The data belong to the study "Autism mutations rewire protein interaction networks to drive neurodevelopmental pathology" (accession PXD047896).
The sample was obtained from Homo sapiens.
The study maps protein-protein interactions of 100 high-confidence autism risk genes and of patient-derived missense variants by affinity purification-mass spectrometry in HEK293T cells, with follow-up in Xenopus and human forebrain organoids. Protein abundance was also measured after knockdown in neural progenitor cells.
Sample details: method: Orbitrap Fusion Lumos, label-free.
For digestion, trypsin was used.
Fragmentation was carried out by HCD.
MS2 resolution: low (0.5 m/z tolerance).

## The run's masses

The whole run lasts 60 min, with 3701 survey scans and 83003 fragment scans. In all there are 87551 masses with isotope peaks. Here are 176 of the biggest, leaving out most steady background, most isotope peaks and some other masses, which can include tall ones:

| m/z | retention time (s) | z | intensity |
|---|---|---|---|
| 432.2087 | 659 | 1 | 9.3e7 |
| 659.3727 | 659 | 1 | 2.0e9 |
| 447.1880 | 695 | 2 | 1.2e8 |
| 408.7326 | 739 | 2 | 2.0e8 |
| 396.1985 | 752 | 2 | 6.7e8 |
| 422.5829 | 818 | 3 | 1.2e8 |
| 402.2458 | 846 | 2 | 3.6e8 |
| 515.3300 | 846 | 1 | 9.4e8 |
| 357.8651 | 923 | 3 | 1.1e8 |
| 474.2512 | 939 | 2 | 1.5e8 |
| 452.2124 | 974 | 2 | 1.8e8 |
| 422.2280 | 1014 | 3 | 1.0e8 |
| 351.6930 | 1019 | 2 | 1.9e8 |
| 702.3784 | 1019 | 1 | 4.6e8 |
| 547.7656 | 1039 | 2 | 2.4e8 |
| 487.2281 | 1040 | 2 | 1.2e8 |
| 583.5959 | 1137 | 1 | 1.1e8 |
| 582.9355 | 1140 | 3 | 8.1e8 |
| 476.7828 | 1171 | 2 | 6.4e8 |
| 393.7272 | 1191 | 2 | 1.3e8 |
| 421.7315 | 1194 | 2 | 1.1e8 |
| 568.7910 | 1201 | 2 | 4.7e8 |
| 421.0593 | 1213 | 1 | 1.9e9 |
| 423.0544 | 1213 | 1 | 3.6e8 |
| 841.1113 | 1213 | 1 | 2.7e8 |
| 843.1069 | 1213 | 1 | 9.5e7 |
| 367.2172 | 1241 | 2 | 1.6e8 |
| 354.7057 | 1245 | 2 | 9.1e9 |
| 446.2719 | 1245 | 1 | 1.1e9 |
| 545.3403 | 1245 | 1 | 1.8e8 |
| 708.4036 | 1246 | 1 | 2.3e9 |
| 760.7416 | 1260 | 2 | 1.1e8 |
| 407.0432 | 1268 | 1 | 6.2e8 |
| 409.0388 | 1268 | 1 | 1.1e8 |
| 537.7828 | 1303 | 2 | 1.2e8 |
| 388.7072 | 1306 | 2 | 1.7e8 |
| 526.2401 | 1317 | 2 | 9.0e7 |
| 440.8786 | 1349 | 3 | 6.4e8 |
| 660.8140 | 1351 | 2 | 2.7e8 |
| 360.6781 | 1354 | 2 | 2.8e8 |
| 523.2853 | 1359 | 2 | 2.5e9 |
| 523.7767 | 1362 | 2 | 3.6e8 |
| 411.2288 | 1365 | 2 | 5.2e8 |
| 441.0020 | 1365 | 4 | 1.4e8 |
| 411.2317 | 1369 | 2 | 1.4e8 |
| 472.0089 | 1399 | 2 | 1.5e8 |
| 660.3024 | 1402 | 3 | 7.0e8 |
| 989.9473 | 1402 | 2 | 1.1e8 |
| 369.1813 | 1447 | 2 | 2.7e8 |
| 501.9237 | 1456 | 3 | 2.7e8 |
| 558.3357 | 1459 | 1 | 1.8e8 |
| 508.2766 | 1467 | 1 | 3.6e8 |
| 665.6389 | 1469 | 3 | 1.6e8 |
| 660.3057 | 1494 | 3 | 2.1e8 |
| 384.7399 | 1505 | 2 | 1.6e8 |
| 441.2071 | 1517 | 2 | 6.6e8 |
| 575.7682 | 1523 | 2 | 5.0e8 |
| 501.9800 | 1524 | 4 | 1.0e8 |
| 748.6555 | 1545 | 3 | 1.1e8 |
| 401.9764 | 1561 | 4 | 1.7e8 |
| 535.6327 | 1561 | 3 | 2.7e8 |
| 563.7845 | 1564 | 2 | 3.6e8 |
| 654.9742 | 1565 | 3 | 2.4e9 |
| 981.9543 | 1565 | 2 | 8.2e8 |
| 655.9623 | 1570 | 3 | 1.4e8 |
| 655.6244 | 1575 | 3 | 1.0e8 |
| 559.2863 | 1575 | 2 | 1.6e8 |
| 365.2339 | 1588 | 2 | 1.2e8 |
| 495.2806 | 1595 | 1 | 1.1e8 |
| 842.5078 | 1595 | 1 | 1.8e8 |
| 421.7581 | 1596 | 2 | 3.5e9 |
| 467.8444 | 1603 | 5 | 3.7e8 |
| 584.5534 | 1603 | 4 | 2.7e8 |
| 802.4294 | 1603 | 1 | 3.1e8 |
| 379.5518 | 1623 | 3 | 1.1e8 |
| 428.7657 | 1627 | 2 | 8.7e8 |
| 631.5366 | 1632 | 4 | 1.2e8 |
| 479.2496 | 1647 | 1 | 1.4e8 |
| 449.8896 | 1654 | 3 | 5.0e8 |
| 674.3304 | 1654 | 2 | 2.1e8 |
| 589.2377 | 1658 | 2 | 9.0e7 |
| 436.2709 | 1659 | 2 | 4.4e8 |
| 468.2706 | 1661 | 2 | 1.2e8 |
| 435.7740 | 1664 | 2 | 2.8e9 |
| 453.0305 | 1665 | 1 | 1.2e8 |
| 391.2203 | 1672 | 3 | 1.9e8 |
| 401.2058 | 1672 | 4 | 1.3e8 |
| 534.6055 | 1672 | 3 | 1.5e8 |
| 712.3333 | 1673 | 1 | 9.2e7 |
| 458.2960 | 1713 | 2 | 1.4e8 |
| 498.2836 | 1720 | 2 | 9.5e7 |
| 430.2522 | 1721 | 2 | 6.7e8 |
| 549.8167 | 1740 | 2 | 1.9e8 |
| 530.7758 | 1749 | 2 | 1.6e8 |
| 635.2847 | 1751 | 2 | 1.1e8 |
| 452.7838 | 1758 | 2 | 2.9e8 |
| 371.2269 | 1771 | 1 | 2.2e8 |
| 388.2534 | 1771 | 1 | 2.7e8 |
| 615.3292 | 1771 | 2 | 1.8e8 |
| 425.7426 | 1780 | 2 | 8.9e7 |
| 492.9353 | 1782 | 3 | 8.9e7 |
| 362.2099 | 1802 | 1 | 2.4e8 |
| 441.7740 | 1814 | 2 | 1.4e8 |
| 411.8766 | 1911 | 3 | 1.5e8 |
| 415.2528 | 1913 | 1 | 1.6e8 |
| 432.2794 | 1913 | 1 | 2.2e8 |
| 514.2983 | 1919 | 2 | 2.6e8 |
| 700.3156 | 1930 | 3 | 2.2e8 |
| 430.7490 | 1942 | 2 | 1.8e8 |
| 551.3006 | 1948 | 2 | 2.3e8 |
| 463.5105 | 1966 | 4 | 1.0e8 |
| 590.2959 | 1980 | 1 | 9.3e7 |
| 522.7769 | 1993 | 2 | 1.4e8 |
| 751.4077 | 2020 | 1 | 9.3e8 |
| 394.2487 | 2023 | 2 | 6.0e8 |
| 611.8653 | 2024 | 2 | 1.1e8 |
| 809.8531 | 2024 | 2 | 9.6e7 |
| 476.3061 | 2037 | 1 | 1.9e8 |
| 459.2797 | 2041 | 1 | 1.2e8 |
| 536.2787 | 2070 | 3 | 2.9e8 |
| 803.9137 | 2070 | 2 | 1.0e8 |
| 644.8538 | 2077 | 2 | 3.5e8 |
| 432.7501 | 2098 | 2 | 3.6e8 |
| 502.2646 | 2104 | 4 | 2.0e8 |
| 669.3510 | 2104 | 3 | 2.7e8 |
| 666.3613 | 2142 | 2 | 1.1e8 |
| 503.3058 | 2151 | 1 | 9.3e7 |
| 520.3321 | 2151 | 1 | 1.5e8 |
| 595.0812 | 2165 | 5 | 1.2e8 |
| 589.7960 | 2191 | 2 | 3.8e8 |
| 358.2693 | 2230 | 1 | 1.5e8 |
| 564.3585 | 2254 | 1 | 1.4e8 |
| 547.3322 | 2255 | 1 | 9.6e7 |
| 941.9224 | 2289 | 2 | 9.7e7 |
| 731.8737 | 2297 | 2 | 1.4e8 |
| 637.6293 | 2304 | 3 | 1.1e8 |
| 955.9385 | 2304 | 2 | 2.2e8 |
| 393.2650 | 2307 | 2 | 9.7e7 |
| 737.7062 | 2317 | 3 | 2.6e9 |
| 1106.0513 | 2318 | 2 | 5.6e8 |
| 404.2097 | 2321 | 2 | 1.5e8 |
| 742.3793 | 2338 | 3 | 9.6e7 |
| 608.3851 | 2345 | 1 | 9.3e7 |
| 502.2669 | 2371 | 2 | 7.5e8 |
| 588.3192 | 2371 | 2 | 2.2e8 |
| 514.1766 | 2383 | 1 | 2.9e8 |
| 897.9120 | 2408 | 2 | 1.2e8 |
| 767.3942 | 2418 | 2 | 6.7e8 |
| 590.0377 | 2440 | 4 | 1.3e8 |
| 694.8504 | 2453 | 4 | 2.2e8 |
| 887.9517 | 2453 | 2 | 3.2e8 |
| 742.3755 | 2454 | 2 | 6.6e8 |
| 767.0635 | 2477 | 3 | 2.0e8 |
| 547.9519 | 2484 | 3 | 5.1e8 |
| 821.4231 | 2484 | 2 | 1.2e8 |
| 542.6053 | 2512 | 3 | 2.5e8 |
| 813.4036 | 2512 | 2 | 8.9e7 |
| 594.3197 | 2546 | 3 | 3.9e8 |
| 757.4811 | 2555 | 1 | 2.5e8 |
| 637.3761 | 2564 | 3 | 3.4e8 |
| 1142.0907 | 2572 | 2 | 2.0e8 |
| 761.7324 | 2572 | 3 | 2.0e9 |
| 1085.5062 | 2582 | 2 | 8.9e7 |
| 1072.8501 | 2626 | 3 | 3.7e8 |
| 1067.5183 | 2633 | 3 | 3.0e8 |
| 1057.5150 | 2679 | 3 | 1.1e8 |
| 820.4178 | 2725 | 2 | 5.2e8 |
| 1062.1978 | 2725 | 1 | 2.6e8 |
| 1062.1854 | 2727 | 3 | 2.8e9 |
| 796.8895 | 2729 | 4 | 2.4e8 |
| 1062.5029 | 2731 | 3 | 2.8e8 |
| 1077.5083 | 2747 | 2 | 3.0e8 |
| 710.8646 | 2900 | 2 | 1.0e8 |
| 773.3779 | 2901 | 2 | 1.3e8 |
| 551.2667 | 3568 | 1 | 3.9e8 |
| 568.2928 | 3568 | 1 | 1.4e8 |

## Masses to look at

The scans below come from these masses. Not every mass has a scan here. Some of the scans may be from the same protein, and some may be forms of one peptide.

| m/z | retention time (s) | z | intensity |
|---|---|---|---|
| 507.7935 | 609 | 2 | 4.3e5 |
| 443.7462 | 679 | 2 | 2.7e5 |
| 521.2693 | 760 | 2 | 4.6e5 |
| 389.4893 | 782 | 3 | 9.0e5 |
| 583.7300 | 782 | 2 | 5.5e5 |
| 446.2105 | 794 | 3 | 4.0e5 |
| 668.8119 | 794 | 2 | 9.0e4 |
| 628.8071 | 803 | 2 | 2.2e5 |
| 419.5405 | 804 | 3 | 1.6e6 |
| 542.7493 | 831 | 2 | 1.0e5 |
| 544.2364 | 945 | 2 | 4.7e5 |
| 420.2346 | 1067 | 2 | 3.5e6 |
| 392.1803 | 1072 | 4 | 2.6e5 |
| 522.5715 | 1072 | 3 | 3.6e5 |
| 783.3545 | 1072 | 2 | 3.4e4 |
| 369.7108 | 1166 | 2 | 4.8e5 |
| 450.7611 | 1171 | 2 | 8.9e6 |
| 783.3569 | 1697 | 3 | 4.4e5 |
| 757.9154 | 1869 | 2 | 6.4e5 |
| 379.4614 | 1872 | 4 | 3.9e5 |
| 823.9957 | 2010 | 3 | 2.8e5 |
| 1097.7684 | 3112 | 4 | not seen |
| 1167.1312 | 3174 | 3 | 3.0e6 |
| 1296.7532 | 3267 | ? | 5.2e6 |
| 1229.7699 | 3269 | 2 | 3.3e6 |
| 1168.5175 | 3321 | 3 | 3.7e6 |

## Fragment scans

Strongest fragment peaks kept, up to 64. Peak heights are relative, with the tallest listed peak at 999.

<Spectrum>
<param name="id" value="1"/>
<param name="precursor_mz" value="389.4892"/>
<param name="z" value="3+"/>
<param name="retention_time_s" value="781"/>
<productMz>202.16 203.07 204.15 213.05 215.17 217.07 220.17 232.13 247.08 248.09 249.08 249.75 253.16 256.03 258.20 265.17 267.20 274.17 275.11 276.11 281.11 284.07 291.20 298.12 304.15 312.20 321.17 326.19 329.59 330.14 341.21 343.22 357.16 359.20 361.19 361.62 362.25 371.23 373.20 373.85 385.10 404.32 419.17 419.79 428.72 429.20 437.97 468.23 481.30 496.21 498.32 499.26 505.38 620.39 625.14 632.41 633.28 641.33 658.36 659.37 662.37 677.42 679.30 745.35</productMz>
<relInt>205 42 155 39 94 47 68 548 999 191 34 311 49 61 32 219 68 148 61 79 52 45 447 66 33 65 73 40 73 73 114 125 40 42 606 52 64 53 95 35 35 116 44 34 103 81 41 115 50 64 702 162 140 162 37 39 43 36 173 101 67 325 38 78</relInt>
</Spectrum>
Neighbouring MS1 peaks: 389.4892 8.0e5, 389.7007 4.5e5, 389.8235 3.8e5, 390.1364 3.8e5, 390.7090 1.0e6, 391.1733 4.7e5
Ions assigned: {"232.13": "y2+", "361.19": "y3+", "498.32": "y4+", "249.75": "y4++", "658.36": "y5+", "745.35": "y6+", "373.20": "y6++", "468.23": "b7++", "215.17": "y2-NH3+", "343.22": "y3-H2O+", "428.72": "y7-H2O++", "265.17": "a2+", "499.26": "y4+ isotope"}
Likeliest peptide: EYESC[+57.0215]HEGR
ID confidence: 99%
Other contenders: none
Protein: TNF receptor-associated factor 2 (TRAF2, Q12933)

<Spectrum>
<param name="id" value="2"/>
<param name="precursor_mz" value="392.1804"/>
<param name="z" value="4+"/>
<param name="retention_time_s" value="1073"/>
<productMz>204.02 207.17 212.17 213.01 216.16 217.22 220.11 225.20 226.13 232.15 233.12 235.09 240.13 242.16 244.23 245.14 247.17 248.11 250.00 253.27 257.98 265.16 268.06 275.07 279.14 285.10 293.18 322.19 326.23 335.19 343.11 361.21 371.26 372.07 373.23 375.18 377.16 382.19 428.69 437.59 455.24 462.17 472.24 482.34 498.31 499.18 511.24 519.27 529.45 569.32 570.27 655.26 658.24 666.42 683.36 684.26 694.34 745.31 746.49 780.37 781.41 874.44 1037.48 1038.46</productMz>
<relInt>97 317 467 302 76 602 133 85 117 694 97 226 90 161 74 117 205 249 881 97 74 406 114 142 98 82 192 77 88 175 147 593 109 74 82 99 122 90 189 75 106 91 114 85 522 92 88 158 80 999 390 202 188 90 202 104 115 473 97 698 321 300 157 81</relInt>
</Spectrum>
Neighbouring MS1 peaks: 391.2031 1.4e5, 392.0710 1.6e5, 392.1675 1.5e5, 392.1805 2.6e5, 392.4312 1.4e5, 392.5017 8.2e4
Against scan 1, the neutral mass is about 399.25 Da heavier. The peaks in common include scan 1's y2+, y3+, y4+, y5+, y6+ and y6++.
Ions assigned: {"232.15": "y2+", "361.21": "y3+", "498.31": "y4+", "658.24": "y5+", "745.31": "y6+", "373.23": "y6++", "874.44": "y7+", "437.59": "y7++", "1037.48": "y8+", "519.27": "y8++", "529.45": "b5+", "265.16": "b5++", "244.23": "a3+", "499.18": "y4+ isotope", "746.49": "y6+ isotope", "1038.46": "y8+ isotope"}
Likeliest peptide: GTLKEYESC[+57.0215]HEGR
ID confidence: 99%
Other contenders: none
Protein: TNF receptor-associated factor 2 (TRAF2, Q12933)

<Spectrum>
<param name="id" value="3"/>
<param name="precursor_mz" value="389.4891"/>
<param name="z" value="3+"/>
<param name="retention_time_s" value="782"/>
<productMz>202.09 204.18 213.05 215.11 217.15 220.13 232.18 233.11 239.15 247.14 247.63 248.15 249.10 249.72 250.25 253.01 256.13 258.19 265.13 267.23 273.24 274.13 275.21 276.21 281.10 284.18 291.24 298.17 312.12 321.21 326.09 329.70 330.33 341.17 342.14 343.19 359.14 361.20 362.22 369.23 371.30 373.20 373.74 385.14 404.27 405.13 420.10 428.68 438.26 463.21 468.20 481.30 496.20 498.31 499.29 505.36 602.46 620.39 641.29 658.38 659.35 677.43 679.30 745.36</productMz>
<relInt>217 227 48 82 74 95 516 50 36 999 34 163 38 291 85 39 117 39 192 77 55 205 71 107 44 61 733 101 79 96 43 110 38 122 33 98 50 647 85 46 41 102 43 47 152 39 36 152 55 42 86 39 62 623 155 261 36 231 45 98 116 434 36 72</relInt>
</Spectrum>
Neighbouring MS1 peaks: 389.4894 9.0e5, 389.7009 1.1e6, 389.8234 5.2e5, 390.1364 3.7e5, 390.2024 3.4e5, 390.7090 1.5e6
The same precursor as scan 1 and at about the same time. Shared peaks include that scan's b7++, y2+, y3+, y4+, y4++, y5+, y6+ and y6++.
Ions assigned: {"232.18": "y2+", "361.20": "y3+", "498.31": "y4+", "249.72": "y4++", "658.38": "y5+", "329.70": "y5++", "745.36": "y6+", "373.20": "y6++", "468.20": "b7++", "215.11": "y2-NH3+", "343.19": "y3-H2O+", "265.13": "a2+", "362.22": "y3+ isotope", "499.29": "y4+ isotope"}
Likeliest peptide: EYESC[+57.0215]HEGR
ID confidence: 99%
Other contenders: none
Protein: TNF receptor-associated factor 2 (TRAF2, Q12933)

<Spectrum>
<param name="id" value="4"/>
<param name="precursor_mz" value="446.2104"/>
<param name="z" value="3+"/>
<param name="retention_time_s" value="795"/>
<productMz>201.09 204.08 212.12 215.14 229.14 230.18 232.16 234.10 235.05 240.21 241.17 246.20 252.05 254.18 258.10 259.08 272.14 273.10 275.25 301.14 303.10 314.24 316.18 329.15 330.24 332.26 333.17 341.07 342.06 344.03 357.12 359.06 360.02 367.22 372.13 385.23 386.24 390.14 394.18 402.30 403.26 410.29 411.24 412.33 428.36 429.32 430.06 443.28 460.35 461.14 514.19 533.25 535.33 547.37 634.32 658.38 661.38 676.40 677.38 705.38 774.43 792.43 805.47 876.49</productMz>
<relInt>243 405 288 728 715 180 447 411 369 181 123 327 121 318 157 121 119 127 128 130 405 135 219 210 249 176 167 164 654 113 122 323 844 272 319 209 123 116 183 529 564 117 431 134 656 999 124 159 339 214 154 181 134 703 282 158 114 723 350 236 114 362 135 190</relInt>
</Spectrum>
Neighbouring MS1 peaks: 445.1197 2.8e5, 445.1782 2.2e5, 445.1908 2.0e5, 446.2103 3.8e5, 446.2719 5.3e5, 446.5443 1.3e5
Ions assigned: {"275.25": "y2+", "332.26": "y3+", "403.26": "y4+", "460.35": "y5+", "547.37": "y6+", "676.40": "y7+", "805.47": "y8+", "876.49": "y9+", "232.16": "b2+", "303.10": "b3+", "390.14": "b4+", "661.38": "b7+", "314.24": "y3-H2O+", "372.13": "b4-H2O+", "204.08": "a2+", "443.28": "y5-NH3+ or b5-H2O+", "677.38": "y7+ isotope"}
Likeliest peptide: C[+57.0215]AASAAEESGAGKK
ID confidence: 99%
Other contenders: none
Protein: SH2 domain-containing adapter protein B (SHB, Q15464)

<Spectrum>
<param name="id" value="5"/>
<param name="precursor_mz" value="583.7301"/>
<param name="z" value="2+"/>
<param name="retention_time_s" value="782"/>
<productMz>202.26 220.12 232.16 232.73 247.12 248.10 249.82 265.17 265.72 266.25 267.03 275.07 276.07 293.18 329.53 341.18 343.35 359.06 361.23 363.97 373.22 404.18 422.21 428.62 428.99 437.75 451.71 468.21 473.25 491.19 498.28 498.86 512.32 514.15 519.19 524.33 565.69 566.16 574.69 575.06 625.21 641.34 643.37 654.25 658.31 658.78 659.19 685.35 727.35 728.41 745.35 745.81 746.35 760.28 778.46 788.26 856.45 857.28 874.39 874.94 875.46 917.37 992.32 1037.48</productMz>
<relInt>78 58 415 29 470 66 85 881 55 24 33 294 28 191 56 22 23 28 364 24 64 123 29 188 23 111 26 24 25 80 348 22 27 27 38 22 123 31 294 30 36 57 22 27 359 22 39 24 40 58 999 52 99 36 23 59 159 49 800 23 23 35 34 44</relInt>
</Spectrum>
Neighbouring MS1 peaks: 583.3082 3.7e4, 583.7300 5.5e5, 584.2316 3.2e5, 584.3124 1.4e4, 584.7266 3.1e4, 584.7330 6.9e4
Same neutral mass as scan 1, at another charge and at about the same time. Shared peaks include scan 1's y2+, y3+, y4+, y4++, y5+, y6+ and y6++.
Ions assigned: {"232.16": "y2+", "361.23": "y3+", "498.28": "y4+", "249.82": "y4++", "658.31": "y5+", "745.35": "y6+", "373.22": "y6++", "874.39": "y7+", "437.75": "y7++", "1037.48": "y8+", "293.18": "b2+", "422.21": "b3+", "992.32": "b8+", "727.35": "y6-H2O+", "728.41": "y6-NH3+", "856.45": "y7-H2O+", "428.62": "y7-H2O++", "275.07": "b2-H2O+", "404.18": "b3-H2O+", "491.19": "b4-H2O+", "788.26": "b6-H2O+", "917.37": "b7-H2O+", "265.17": "a2+", "574.69": "precursor-H2O++"}
Likeliest peptide: EYESC[+57.0215]HEGR
ID confidence: 99%
Other contenders: none
Protein: TNF receptor-associated factor 2 (TRAF2, Q12933)

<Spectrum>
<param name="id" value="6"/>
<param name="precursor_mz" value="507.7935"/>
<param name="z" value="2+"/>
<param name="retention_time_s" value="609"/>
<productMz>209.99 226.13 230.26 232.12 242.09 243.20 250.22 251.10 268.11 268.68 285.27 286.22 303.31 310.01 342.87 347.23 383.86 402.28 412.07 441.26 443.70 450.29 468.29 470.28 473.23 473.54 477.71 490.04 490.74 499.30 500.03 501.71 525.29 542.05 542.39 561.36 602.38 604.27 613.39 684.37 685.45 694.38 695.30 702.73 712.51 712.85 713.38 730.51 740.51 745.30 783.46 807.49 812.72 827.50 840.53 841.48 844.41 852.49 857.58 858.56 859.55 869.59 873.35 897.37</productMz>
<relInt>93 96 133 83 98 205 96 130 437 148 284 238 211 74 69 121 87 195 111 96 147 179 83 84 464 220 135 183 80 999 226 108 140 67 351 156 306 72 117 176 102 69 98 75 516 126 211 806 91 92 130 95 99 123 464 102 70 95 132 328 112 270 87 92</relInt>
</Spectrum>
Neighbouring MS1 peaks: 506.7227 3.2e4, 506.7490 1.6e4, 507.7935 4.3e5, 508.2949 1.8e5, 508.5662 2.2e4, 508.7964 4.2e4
Ions assigned: {"232.12": "y2+", "303.31": "y3+", "402.28": "y4+", "473.23": "y5+", "602.38": "y6+", "730.51": "y7+", "285.27": "b2+", "542.39": "b4+", "613.39": "b5+", "712.51": "b6+", "783.46": "b7+", "840.53": "b8+", "694.38": "b6-H2O+", "841.48": "b8+ isotope"}
Likeliest peptide: KRQEAVAGR
ID confidence: 99%
Other contenders: none
Protein: TNF receptor-associated factor 2 (TRAF2, Q12933)

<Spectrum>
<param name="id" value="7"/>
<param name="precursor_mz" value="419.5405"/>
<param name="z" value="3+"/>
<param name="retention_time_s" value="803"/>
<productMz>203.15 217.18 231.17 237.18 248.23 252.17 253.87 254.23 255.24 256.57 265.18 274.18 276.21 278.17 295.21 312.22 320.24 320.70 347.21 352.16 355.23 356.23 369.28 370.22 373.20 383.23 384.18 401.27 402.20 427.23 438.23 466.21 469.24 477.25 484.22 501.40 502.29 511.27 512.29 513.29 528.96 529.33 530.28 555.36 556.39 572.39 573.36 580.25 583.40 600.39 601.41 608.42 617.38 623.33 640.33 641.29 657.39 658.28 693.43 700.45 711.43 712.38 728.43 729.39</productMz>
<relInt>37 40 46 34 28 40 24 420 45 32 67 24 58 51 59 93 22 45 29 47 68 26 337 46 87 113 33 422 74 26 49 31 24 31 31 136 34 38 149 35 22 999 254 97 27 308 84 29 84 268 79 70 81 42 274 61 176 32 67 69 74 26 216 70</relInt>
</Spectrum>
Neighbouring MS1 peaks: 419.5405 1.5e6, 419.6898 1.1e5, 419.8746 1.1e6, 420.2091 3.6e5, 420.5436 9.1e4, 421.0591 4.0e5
Ions assigned: {"312.22": "y2+", "369.28": "y3+", "657.39": "y5+", "254.23": "b2+", "401.27": "b3+", "600.39": "b5+", "640.33": "y5-NH3+", "383.23": "b3-H2O+", "583.40": "b5-NH3+", "501.40": "a4+", "512.29": "b4-NH3+ or y4-NH3+", "529.33": "y4+ or b4+", "728.43": "y6+ or b6+", "370.22": "y3+ isotope", "384.18": "b3-H2O+ isotope", "402.20": "b3+ isotope", "601.41": "b5+ isotope", "641.29": "y5-NH3+ isotope", "658.28": "y5+ isotope"}
Likeliest peptide: RPFQAQC[+57.0215]GHR
ID confidence: 99%
Other contenders: none
Protein: TNF receptor-associated factor 2 (TRAF2, Q12933)

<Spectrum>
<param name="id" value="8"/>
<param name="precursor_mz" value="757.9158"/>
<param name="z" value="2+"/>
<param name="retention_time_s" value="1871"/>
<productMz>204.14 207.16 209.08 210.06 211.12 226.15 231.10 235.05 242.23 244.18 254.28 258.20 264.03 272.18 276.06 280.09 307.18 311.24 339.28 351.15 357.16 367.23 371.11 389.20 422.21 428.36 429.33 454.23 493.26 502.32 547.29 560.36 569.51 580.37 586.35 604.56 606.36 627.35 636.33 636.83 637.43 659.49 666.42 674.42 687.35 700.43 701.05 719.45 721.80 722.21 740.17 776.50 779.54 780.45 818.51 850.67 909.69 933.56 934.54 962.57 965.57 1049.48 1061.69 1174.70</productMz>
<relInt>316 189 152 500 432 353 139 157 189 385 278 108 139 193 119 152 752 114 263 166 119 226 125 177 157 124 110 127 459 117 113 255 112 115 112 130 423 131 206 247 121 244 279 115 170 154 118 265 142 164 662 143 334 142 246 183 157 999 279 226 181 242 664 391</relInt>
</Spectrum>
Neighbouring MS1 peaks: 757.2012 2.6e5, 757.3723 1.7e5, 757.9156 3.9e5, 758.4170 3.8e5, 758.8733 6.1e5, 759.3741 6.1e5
Ions assigned: {"204.14": "y2+", "307.18": "y3+", "422.21": "y4+", "493.26": "y5+", "606.36": "y6+", "719.45": "y7+", "818.51": "y8+", "933.56": "y9+", "1061.69": "y10+", "1174.70": "y11+", "700.43": "y13++", "244.18": "b2+", "454.23": "b4+", "909.69": "b8+", "226.15": "b2-H2O+", "934.54": "y9+ isotope"}
Likeliest peptide: DKPLKDVIIADCGK
ID confidence: 99%
Other contenders: none
Protein: Peptidyl-prolyl cis-trans isomerase B (PPIB, P23284)

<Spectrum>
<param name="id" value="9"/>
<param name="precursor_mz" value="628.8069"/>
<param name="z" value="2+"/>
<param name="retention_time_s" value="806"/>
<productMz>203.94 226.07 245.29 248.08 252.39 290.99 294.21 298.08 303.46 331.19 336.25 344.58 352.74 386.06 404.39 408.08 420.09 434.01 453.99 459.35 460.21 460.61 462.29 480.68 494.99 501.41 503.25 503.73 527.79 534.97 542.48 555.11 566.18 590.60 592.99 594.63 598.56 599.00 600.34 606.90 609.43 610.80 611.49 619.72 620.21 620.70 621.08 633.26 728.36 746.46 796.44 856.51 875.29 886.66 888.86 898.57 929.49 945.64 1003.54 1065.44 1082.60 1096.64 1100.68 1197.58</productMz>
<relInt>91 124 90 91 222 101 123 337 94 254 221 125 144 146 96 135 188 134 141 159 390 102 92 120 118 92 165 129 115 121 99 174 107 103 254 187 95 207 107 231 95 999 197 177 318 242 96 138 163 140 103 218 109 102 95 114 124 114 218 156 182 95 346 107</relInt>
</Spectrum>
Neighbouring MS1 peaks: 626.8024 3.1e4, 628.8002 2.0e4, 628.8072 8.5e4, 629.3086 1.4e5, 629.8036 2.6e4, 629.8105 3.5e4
Ions assigned: {"728.36": "y6+", "856.51": "y7+", "1003.54": "y8+", "1100.68": "y9+", "600.34": "b5+", "945.64": "b8+", "1082.60": "b9+", "294.21": "y2-H2O+", "501.41": "a4+", "620.21": "precursor-H2O++"}
Likeliest peptide: RPFQAQC[+57.0215]GHR
ID confidence: 99%
Other contenders: none
Protein: TNF receptor-associated factor 2 (TRAF2, Q12933)

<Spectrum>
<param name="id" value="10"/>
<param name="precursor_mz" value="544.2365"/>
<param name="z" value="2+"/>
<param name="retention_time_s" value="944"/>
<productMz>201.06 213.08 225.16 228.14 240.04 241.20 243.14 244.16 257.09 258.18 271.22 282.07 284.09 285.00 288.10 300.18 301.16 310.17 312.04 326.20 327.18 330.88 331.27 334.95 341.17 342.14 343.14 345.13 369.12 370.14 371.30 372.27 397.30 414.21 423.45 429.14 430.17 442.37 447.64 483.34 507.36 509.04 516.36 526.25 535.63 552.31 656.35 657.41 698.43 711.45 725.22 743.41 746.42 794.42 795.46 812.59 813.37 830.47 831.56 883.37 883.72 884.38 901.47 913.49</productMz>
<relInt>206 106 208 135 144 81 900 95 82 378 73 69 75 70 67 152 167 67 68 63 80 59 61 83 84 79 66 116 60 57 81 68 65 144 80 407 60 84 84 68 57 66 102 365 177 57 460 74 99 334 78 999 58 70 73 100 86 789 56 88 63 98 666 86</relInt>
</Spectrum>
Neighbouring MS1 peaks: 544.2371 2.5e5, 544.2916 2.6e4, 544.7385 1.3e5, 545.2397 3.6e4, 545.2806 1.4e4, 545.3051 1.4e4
Ions assigned: {"243.14": "y2+", "429.14": "y4+", "656.35": "y6+", "743.41": "y7+", "830.47": "y8+", "901.47": "y9+", "258.18": "b3+", "345.13": "b4+", "225.16": "y2-H2O+", "526.25": "y5-NH3+", "884.38": "y9-NH3+", "442.37": "y9-H2O++", "327.18": "b4-H2O+", "414.21": "b5-H2O+", "698.43": "b8-H2O+", "430.17": "y4+ isotope", "657.41": "y6+ isotope", "831.56": "y8+ isotope"}
Likeliest peptide: GEASSLNGESH
ID confidence: 99%
Other contenders: none
Protein: YY1-associated factor 2 (YAF2, Q8IY57)

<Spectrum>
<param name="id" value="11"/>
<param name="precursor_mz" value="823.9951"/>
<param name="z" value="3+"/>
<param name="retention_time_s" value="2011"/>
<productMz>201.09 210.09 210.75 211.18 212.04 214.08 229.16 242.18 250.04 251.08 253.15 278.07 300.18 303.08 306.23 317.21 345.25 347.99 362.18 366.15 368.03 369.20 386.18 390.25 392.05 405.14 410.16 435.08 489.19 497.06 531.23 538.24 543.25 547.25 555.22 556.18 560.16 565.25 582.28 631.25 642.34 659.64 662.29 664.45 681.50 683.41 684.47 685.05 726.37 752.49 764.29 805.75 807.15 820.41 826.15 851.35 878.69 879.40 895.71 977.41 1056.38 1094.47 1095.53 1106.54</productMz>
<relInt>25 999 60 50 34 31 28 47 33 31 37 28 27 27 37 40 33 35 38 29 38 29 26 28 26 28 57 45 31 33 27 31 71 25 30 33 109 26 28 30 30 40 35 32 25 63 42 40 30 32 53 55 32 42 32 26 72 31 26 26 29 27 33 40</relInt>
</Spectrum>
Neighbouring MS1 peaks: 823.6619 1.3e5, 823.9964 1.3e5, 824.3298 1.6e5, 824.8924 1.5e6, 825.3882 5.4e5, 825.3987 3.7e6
Ions assigned: none made
Likeliest peptide: not identified

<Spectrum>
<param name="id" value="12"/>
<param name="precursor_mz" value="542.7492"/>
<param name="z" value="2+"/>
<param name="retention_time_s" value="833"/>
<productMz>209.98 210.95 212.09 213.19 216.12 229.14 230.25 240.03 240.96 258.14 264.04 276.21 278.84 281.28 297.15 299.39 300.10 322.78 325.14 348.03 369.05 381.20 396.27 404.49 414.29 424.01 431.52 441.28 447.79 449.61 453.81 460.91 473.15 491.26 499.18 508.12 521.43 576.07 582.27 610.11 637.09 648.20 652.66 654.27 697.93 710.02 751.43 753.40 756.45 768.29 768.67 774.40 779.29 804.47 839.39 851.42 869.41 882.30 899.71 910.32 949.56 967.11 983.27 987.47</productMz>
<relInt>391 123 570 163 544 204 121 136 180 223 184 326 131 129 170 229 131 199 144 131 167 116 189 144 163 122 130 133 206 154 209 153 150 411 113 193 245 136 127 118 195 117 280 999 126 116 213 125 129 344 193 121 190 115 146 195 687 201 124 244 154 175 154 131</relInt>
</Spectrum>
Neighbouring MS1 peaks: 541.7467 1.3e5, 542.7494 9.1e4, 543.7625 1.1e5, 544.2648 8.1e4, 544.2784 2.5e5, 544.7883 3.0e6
Ions assigned: {"276.21": "y2+", "491.26": "y4+", "654.27": "y5+", "768.29": "y6+", "869.41": "y7+", "216.12": "b2+", "258.14": "y2-H2O+", "851.42": "y7-H2O+", "300.10": "b3-NH3+"}
Likeliest peptide: TNTNYSQEK
ID confidence: 99%
Other contenders: none
Protein: RNA polymerase II elongation factor ELL (ELL, P55199)

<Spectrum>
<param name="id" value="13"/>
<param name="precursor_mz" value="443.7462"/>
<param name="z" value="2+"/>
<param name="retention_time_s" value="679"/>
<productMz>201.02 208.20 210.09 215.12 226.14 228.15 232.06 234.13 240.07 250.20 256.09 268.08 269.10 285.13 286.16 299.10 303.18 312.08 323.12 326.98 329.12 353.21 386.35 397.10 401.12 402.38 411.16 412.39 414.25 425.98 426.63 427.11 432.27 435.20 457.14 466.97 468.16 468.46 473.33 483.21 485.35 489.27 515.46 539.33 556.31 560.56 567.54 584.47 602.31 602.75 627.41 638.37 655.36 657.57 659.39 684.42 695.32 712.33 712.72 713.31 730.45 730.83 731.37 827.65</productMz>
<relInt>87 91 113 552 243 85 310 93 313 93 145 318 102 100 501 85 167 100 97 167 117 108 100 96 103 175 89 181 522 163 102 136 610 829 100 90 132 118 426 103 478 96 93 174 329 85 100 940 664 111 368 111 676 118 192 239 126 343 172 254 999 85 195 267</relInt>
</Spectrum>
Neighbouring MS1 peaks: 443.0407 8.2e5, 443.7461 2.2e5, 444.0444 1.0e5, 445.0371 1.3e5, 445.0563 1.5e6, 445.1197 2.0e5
Relative to scan 6, the neutral mass is about 128.09 Da lighter. Recurring here: that scan's y2+, y3+, y4+, y5+, y6+ and y7+. Shifted by that mass: scan 6's b4+ to 414.25 (b3+ here), b5+ to 485.35 (b4+ here), b6+ to 584.47 (b5+ here), b7+ to 655.36 (b6+ here), b8+ to 712.33 (b7+ here).
Ions assigned: {"232.06": "y2+", "303.18": "y3+", "402.38": "y4+", "473.33": "y5+", "602.31": "y6+", "730.45": "y7+", "285.13": "b2+", "414.25": "b3+", "485.35": "b4+", "584.47": "b5+", "655.36": "b6+", "712.33": "b7+", "397.10": "b3-NH3+", "638.37": "b6-NH3+", "695.32": "b7-NH3+", "386.35": "a3+", "435.20": "precursor-H2O++"}
Likeliest peptide: RQEAVAGR
ID confidence: 99%
Other contenders: none
Protein: TNF receptor-associated factor 2 (TRAF2, Q12933)

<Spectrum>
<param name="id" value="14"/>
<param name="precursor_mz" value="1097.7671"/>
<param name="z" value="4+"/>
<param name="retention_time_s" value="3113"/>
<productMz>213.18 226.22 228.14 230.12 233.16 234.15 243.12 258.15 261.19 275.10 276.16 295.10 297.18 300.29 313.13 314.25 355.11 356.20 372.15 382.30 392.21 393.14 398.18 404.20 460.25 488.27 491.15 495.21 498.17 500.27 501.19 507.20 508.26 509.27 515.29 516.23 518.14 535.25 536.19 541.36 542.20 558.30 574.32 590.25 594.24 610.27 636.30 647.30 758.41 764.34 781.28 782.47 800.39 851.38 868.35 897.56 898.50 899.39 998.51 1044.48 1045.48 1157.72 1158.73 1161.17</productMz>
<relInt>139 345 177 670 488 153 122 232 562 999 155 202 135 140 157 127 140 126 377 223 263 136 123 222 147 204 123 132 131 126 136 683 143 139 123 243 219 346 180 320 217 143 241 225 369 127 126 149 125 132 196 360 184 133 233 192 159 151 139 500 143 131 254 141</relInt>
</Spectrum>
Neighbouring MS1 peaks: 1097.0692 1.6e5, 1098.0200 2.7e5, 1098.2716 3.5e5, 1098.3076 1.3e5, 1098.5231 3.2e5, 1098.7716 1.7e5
Ions assigned: {"404.20": "y4+", "541.36": "y5+", "782.47": "y7+", "897.56": "y8+", "1044.48": "y9+", "1157.72": "y10+", "372.15": "b3+", "535.25": "b4+", "781.28": "b6+", "868.35": "b7+", "355.11": "b3-NH3+", "507.20": "a4+", "258.15": "y3-NH3+ or b2-NH3+", "275.10": "b2+ or y3+", "764.34": "b6-NH3+ or y7-H2O+", "1045.48": "y9+ isotope"}
Likeliest peptide: C[+57.0215]NPYMDSPQSIGFQATISAPHMHAYALELLFDQLHEGAK
ID confidence: 90%
Other contenders: none
Protein: Protein-L-isoaspartate(D-aspartate) O-methyltransferase (PCMT1, P22061)

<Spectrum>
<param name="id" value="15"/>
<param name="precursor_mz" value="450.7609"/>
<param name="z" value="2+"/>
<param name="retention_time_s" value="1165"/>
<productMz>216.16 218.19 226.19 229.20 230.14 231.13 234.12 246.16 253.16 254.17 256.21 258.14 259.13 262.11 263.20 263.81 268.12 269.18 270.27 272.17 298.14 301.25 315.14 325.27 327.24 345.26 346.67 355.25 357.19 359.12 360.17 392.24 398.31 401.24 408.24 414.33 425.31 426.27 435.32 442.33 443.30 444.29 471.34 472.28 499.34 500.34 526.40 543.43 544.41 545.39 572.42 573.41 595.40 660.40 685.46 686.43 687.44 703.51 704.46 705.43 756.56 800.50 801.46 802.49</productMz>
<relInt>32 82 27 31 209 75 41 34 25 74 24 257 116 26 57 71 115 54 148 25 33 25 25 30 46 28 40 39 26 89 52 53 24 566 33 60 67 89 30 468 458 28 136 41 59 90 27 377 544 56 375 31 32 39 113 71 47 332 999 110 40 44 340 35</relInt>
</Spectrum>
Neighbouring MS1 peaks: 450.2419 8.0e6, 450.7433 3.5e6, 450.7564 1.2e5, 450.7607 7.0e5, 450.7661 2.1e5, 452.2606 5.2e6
Ions assigned: none made
Likeliest peptide: no confident match

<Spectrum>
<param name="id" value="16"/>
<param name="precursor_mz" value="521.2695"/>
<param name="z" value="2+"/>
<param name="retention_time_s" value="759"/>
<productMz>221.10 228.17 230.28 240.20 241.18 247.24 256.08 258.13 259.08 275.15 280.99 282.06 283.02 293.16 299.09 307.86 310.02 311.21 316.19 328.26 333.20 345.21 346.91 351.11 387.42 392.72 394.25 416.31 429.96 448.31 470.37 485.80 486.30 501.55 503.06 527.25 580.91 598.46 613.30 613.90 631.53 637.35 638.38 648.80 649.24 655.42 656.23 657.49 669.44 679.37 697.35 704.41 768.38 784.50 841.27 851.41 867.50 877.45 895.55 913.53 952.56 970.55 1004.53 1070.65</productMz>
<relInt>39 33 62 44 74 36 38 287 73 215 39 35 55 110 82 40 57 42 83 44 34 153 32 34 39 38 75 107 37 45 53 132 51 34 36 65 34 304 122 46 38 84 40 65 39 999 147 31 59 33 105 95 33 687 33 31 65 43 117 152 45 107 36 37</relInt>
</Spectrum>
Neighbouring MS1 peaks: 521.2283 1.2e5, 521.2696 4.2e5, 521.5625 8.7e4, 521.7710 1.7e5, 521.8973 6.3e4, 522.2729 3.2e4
Ions assigned: {"345.21": "y3+", "598.46": "y5+", "655.42": "y6+", "784.50": "y7+", "392.72": "y7++", "913.53": "y8+", "970.55": "y9+", "485.80": "y9++", "258.13": "b3+", "697.35": "b7+", "637.35": "y6-H2O+", "952.56": "y9-H2O+", "240.20": "b3-H2O+", "679.37": "b7-H2O+", "877.45": "b9-H2O+", "867.50": "a9+", "895.55": "b9+ or y8-H2O+", "656.23": "y6+ isotope"}
Likeliest peptide: AGEEGPRPTK
ID confidence: 99%
Other contenders: none
Protein: Probable fibrosin-1 (FBRS, Q9HAH7)

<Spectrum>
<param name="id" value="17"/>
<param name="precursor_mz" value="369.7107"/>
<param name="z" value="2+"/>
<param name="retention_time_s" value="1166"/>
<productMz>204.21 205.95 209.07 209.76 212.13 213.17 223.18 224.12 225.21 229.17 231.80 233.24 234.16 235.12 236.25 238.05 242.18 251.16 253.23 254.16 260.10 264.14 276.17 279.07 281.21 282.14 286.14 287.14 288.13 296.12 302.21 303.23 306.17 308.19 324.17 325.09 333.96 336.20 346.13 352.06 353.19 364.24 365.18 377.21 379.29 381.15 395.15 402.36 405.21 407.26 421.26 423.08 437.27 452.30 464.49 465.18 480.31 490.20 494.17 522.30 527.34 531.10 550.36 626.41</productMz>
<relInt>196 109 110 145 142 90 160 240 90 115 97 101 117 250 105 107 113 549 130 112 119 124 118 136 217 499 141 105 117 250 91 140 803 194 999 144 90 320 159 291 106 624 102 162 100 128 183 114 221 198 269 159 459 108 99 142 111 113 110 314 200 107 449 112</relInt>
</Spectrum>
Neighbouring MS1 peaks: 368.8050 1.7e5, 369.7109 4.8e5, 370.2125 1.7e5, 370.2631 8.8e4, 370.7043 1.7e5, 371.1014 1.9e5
Ions assigned: none made
Likeliest peptide: unknown

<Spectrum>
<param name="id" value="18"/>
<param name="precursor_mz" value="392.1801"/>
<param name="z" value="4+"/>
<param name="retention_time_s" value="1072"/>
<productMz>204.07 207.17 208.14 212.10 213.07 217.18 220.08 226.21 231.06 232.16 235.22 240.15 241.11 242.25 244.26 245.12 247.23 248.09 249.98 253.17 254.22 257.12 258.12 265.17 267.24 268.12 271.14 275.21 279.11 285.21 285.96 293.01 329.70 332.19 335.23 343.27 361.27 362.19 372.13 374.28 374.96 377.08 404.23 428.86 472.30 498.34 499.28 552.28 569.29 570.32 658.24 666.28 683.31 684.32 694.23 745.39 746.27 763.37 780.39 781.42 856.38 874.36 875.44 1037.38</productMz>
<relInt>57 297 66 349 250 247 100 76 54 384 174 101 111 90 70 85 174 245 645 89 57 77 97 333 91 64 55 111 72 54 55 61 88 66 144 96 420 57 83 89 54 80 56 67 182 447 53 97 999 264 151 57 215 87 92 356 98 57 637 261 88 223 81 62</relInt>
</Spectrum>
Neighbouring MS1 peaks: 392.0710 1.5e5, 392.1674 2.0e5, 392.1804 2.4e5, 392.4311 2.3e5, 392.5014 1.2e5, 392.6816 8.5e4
The same precursor as scan 2 and at about the same time. Shared peaks include scan 2's b5++, y2+, y3+, y4+, y5+, y6+, y7+ and y8+.
Ions assigned: {"232.16": "y2+", "361.27": "y3+", "498.34": "y4+", "249.98": "y4++", "658.24": "y5+", "329.70": "y5++", "745.39": "y6+", "874.36": "y7+", "1037.38": "y8+", "265.17": "b5++", "343.27": "y3-H2O+", "856.38": "y7-H2O+", "428.86": "y7-H2O++", "244.26": "a3+", "362.19": "y3+ isotope", "499.28": "y4+ isotope", "746.27": "y6+ isotope", "875.44": "y7+ isotope"}
Likeliest peptide: GTLKEYESC[+57.0215]HEGR
ID confidence: 99%
Other contenders: none
Protein: TNF receptor-associated factor 2 (TRAF2, Q12933)

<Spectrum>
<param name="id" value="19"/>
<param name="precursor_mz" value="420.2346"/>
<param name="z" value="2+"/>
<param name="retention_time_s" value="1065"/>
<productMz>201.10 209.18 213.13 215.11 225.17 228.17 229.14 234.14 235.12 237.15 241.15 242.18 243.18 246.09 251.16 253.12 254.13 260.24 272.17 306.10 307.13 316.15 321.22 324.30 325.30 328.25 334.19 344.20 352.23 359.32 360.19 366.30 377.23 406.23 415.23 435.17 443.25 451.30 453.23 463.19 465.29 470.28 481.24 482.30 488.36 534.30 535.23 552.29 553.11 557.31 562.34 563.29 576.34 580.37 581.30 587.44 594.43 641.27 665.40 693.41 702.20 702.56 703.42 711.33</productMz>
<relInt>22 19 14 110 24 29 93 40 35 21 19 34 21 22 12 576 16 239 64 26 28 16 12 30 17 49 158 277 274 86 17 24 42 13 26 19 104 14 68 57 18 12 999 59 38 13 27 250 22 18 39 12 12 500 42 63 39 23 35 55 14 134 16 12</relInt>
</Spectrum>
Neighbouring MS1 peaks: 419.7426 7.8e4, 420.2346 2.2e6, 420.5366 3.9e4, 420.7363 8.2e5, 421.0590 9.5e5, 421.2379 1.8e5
Ions assigned: {"359.32": "y3+", "587.44": "y5+", "702.56": "y6+", "253.12": "b2+", "366.30": "b3+", "481.24": "b4+", "594.43": "b5+", "693.41": "b6+", "463.19": "b4-H2O+", "225.17": "a2+", "453.23": "a4+", "665.40": "a6+", "360.19": "y3+ isotope", "482.30": "b4+ isotope", "703.42": "y6+ isotope"}
Likeliest peptide: HDLDLVK
ID confidence: 98%
Other contenders: none
Protein: Putative uncharacterized protein MYH16 (MYH16, Q9H6N6)

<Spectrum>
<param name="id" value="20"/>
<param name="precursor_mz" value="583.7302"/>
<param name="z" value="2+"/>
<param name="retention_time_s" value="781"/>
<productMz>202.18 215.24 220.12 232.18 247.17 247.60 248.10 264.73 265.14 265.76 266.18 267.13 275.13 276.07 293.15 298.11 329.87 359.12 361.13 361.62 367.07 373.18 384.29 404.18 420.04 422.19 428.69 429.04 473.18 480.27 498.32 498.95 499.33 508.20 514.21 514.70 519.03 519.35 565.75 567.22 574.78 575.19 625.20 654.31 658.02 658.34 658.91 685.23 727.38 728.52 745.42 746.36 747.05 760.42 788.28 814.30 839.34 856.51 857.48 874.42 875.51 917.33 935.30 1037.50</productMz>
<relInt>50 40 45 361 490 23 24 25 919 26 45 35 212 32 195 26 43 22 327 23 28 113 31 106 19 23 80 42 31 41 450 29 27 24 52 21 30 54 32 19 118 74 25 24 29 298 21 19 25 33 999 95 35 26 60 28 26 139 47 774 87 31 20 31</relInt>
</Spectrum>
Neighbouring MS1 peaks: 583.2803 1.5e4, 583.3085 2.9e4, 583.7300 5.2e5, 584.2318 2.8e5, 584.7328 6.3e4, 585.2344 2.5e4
The same neutral mass as scan 1, at another charge and at about the same time. Shared peaks include that scan's y2+, y3+, y4+, y5+, y6+ and y6++.
Ions assigned: {"232.18": "y2+", "361.13": "y3+", "498.32": "y4+", "658.34": "y5+", "745.42": "y6+", "373.18": "y6++", "874.42": "y7+", "1037.50": "y8+", "519.35": "y8++", "293.15": "b2+", "422.19": "b3+", "935.30": "b7+", "215.24": "y2-NH3+", "480.27": "y4-H2O+", "727.38": "y6-H2O+", "275.13": "b2-H2O+", "404.18": "b3-H2O+", "788.28": "b6-H2O+", "917.33": "b7-H2O+", "265.14": "a2+", "574.78": "precursor-H2O++", "746.36": "y6+ isotope", "875.51": "y7+ isotope"}
Likeliest peptide: EYESC[+57.0215]HEGR
ID confidence: 99%
Other contenders: none
Protein: TNF receptor-associated factor 2 (TRAF2, Q12933)

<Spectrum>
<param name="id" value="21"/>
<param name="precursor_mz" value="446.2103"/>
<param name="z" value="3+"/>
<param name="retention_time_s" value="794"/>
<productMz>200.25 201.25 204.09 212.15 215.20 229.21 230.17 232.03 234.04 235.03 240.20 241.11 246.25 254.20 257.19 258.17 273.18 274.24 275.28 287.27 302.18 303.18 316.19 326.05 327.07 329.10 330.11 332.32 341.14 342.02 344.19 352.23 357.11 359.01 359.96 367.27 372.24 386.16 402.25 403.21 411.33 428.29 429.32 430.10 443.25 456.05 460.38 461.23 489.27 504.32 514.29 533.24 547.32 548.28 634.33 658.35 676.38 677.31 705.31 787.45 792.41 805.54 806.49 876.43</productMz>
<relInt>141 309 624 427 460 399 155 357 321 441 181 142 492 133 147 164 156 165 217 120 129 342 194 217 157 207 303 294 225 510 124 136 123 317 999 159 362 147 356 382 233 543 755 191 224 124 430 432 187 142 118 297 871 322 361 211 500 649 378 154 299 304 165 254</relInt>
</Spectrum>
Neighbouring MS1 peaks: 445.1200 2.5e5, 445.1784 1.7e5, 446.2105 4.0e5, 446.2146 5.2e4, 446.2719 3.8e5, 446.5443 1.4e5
Same precursor as scan 4 and at about the same time. The peaks in common include that scan's b3+, y2+, y3+, y5+, y6+, y7+, y8+ and y9+.
Ions assigned: {"275.28": "y2+", "332.32": "y3+", "460.38": "y5+", "547.32": "y6+", "274.24": "y6++", "676.38": "y7+", "805.54": "y8+", "876.43": "y9+", "232.03": "b2+", "303.18": "b3+", "461.23": "b5+", "257.19": "y2-H2O+", "258.17": "y2-NH3+", "787.45": "y8-H2O+", "514.29": "b6-H2O+", "204.09": "a2+", "403.21": "y4+ or y8++", "443.25": "y5-NH3+ or b5-H2O+", "548.28": "y6+ isotope", "806.49": "y8+ isotope"}
Likeliest peptide: C[+57.0215]AASAAEESGAGKK
ID confidence: 99%
Other contenders: none
Protein: SH2 domain-containing adapter protein B (SHB, Q15464)

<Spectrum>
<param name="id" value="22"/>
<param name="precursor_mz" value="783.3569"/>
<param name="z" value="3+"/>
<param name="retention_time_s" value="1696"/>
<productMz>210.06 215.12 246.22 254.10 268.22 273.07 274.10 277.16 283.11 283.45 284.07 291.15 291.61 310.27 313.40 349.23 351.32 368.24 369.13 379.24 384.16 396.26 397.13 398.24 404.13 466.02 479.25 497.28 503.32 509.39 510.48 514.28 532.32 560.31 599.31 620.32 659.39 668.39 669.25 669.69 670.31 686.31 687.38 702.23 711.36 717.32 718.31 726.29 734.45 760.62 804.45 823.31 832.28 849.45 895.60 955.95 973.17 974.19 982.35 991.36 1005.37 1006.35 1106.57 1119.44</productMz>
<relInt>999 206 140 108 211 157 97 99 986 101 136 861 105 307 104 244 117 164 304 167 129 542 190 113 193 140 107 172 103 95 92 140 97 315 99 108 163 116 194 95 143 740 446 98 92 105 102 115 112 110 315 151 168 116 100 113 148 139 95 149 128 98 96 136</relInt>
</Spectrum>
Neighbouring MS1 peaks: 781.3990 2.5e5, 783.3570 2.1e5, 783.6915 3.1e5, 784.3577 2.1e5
Ions assigned: none made
Likeliest peptide: not identified

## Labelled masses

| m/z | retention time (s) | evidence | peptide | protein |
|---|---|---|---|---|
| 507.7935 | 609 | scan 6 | KRQEAVAGR | TRAF2 |
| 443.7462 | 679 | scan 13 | RQEAVAGR | TRAF2 |
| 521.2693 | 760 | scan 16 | AGEEGPRPTK | FBRS |
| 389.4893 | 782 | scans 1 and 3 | EYESC[+57.0215]HEGR | TRAF2 |
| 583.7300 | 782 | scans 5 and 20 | EYESC[+57.0215]HEGR | TRAF2 |
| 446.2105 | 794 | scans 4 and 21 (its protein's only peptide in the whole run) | C[+57.0215]AASAAEESGAGKK | SHB (rests on one peptide) |
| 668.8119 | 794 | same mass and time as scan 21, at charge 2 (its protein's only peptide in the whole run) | C[+57.0215]AASAAEESGAGKK | SHB (rests on one peptide) |
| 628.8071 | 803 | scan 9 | RPFQAQC[+57.0215]GHR | TRAF2 |
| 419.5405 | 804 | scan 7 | RPFQAQC[+57.0215]GHR | TRAF2 |
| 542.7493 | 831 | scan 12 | TNTNYSQEK | ELL |
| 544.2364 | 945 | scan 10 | GEASSLNGESH | YAF2 |
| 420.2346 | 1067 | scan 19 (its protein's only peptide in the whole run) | HDLDLVK | MYH16 (rests on one peptide) |
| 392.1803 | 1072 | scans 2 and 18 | GTLKEYESC[+57.0215]HEGR | TRAF2 |
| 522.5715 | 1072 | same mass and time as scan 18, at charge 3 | GTLKEYESC[+57.0215]HEGR | TRAF2 |
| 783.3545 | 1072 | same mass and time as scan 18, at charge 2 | GTLKEYESC[+57.0215]HEGR | TRAF2 |
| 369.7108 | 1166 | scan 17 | unknown | - |
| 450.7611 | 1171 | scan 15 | unknown | - |
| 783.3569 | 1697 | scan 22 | unknown | - |
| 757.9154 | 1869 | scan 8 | DKPLKDVIIADCGK | PPIB |
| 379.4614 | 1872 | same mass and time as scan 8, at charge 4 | DKPLKDVIIADCGK | PPIB |
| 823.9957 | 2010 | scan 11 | unknown | - |
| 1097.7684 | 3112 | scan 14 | C[+57.0215]NPYMDSPQSIGFQATISAPHMHAYALELLFDQLHEGAK | PCMT1 |
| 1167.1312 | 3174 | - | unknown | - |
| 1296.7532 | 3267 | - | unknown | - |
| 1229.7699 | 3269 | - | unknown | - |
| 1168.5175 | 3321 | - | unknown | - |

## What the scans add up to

- Scans 1, 2, 3, 5, 6, 7, 9, 13, 18 and 20: 5 peptides of TNF receptor-associated factor 2 (TRAF2, Q12933). These scans cover residues 43-52, 116-128 and 364-372 of its 501 residues.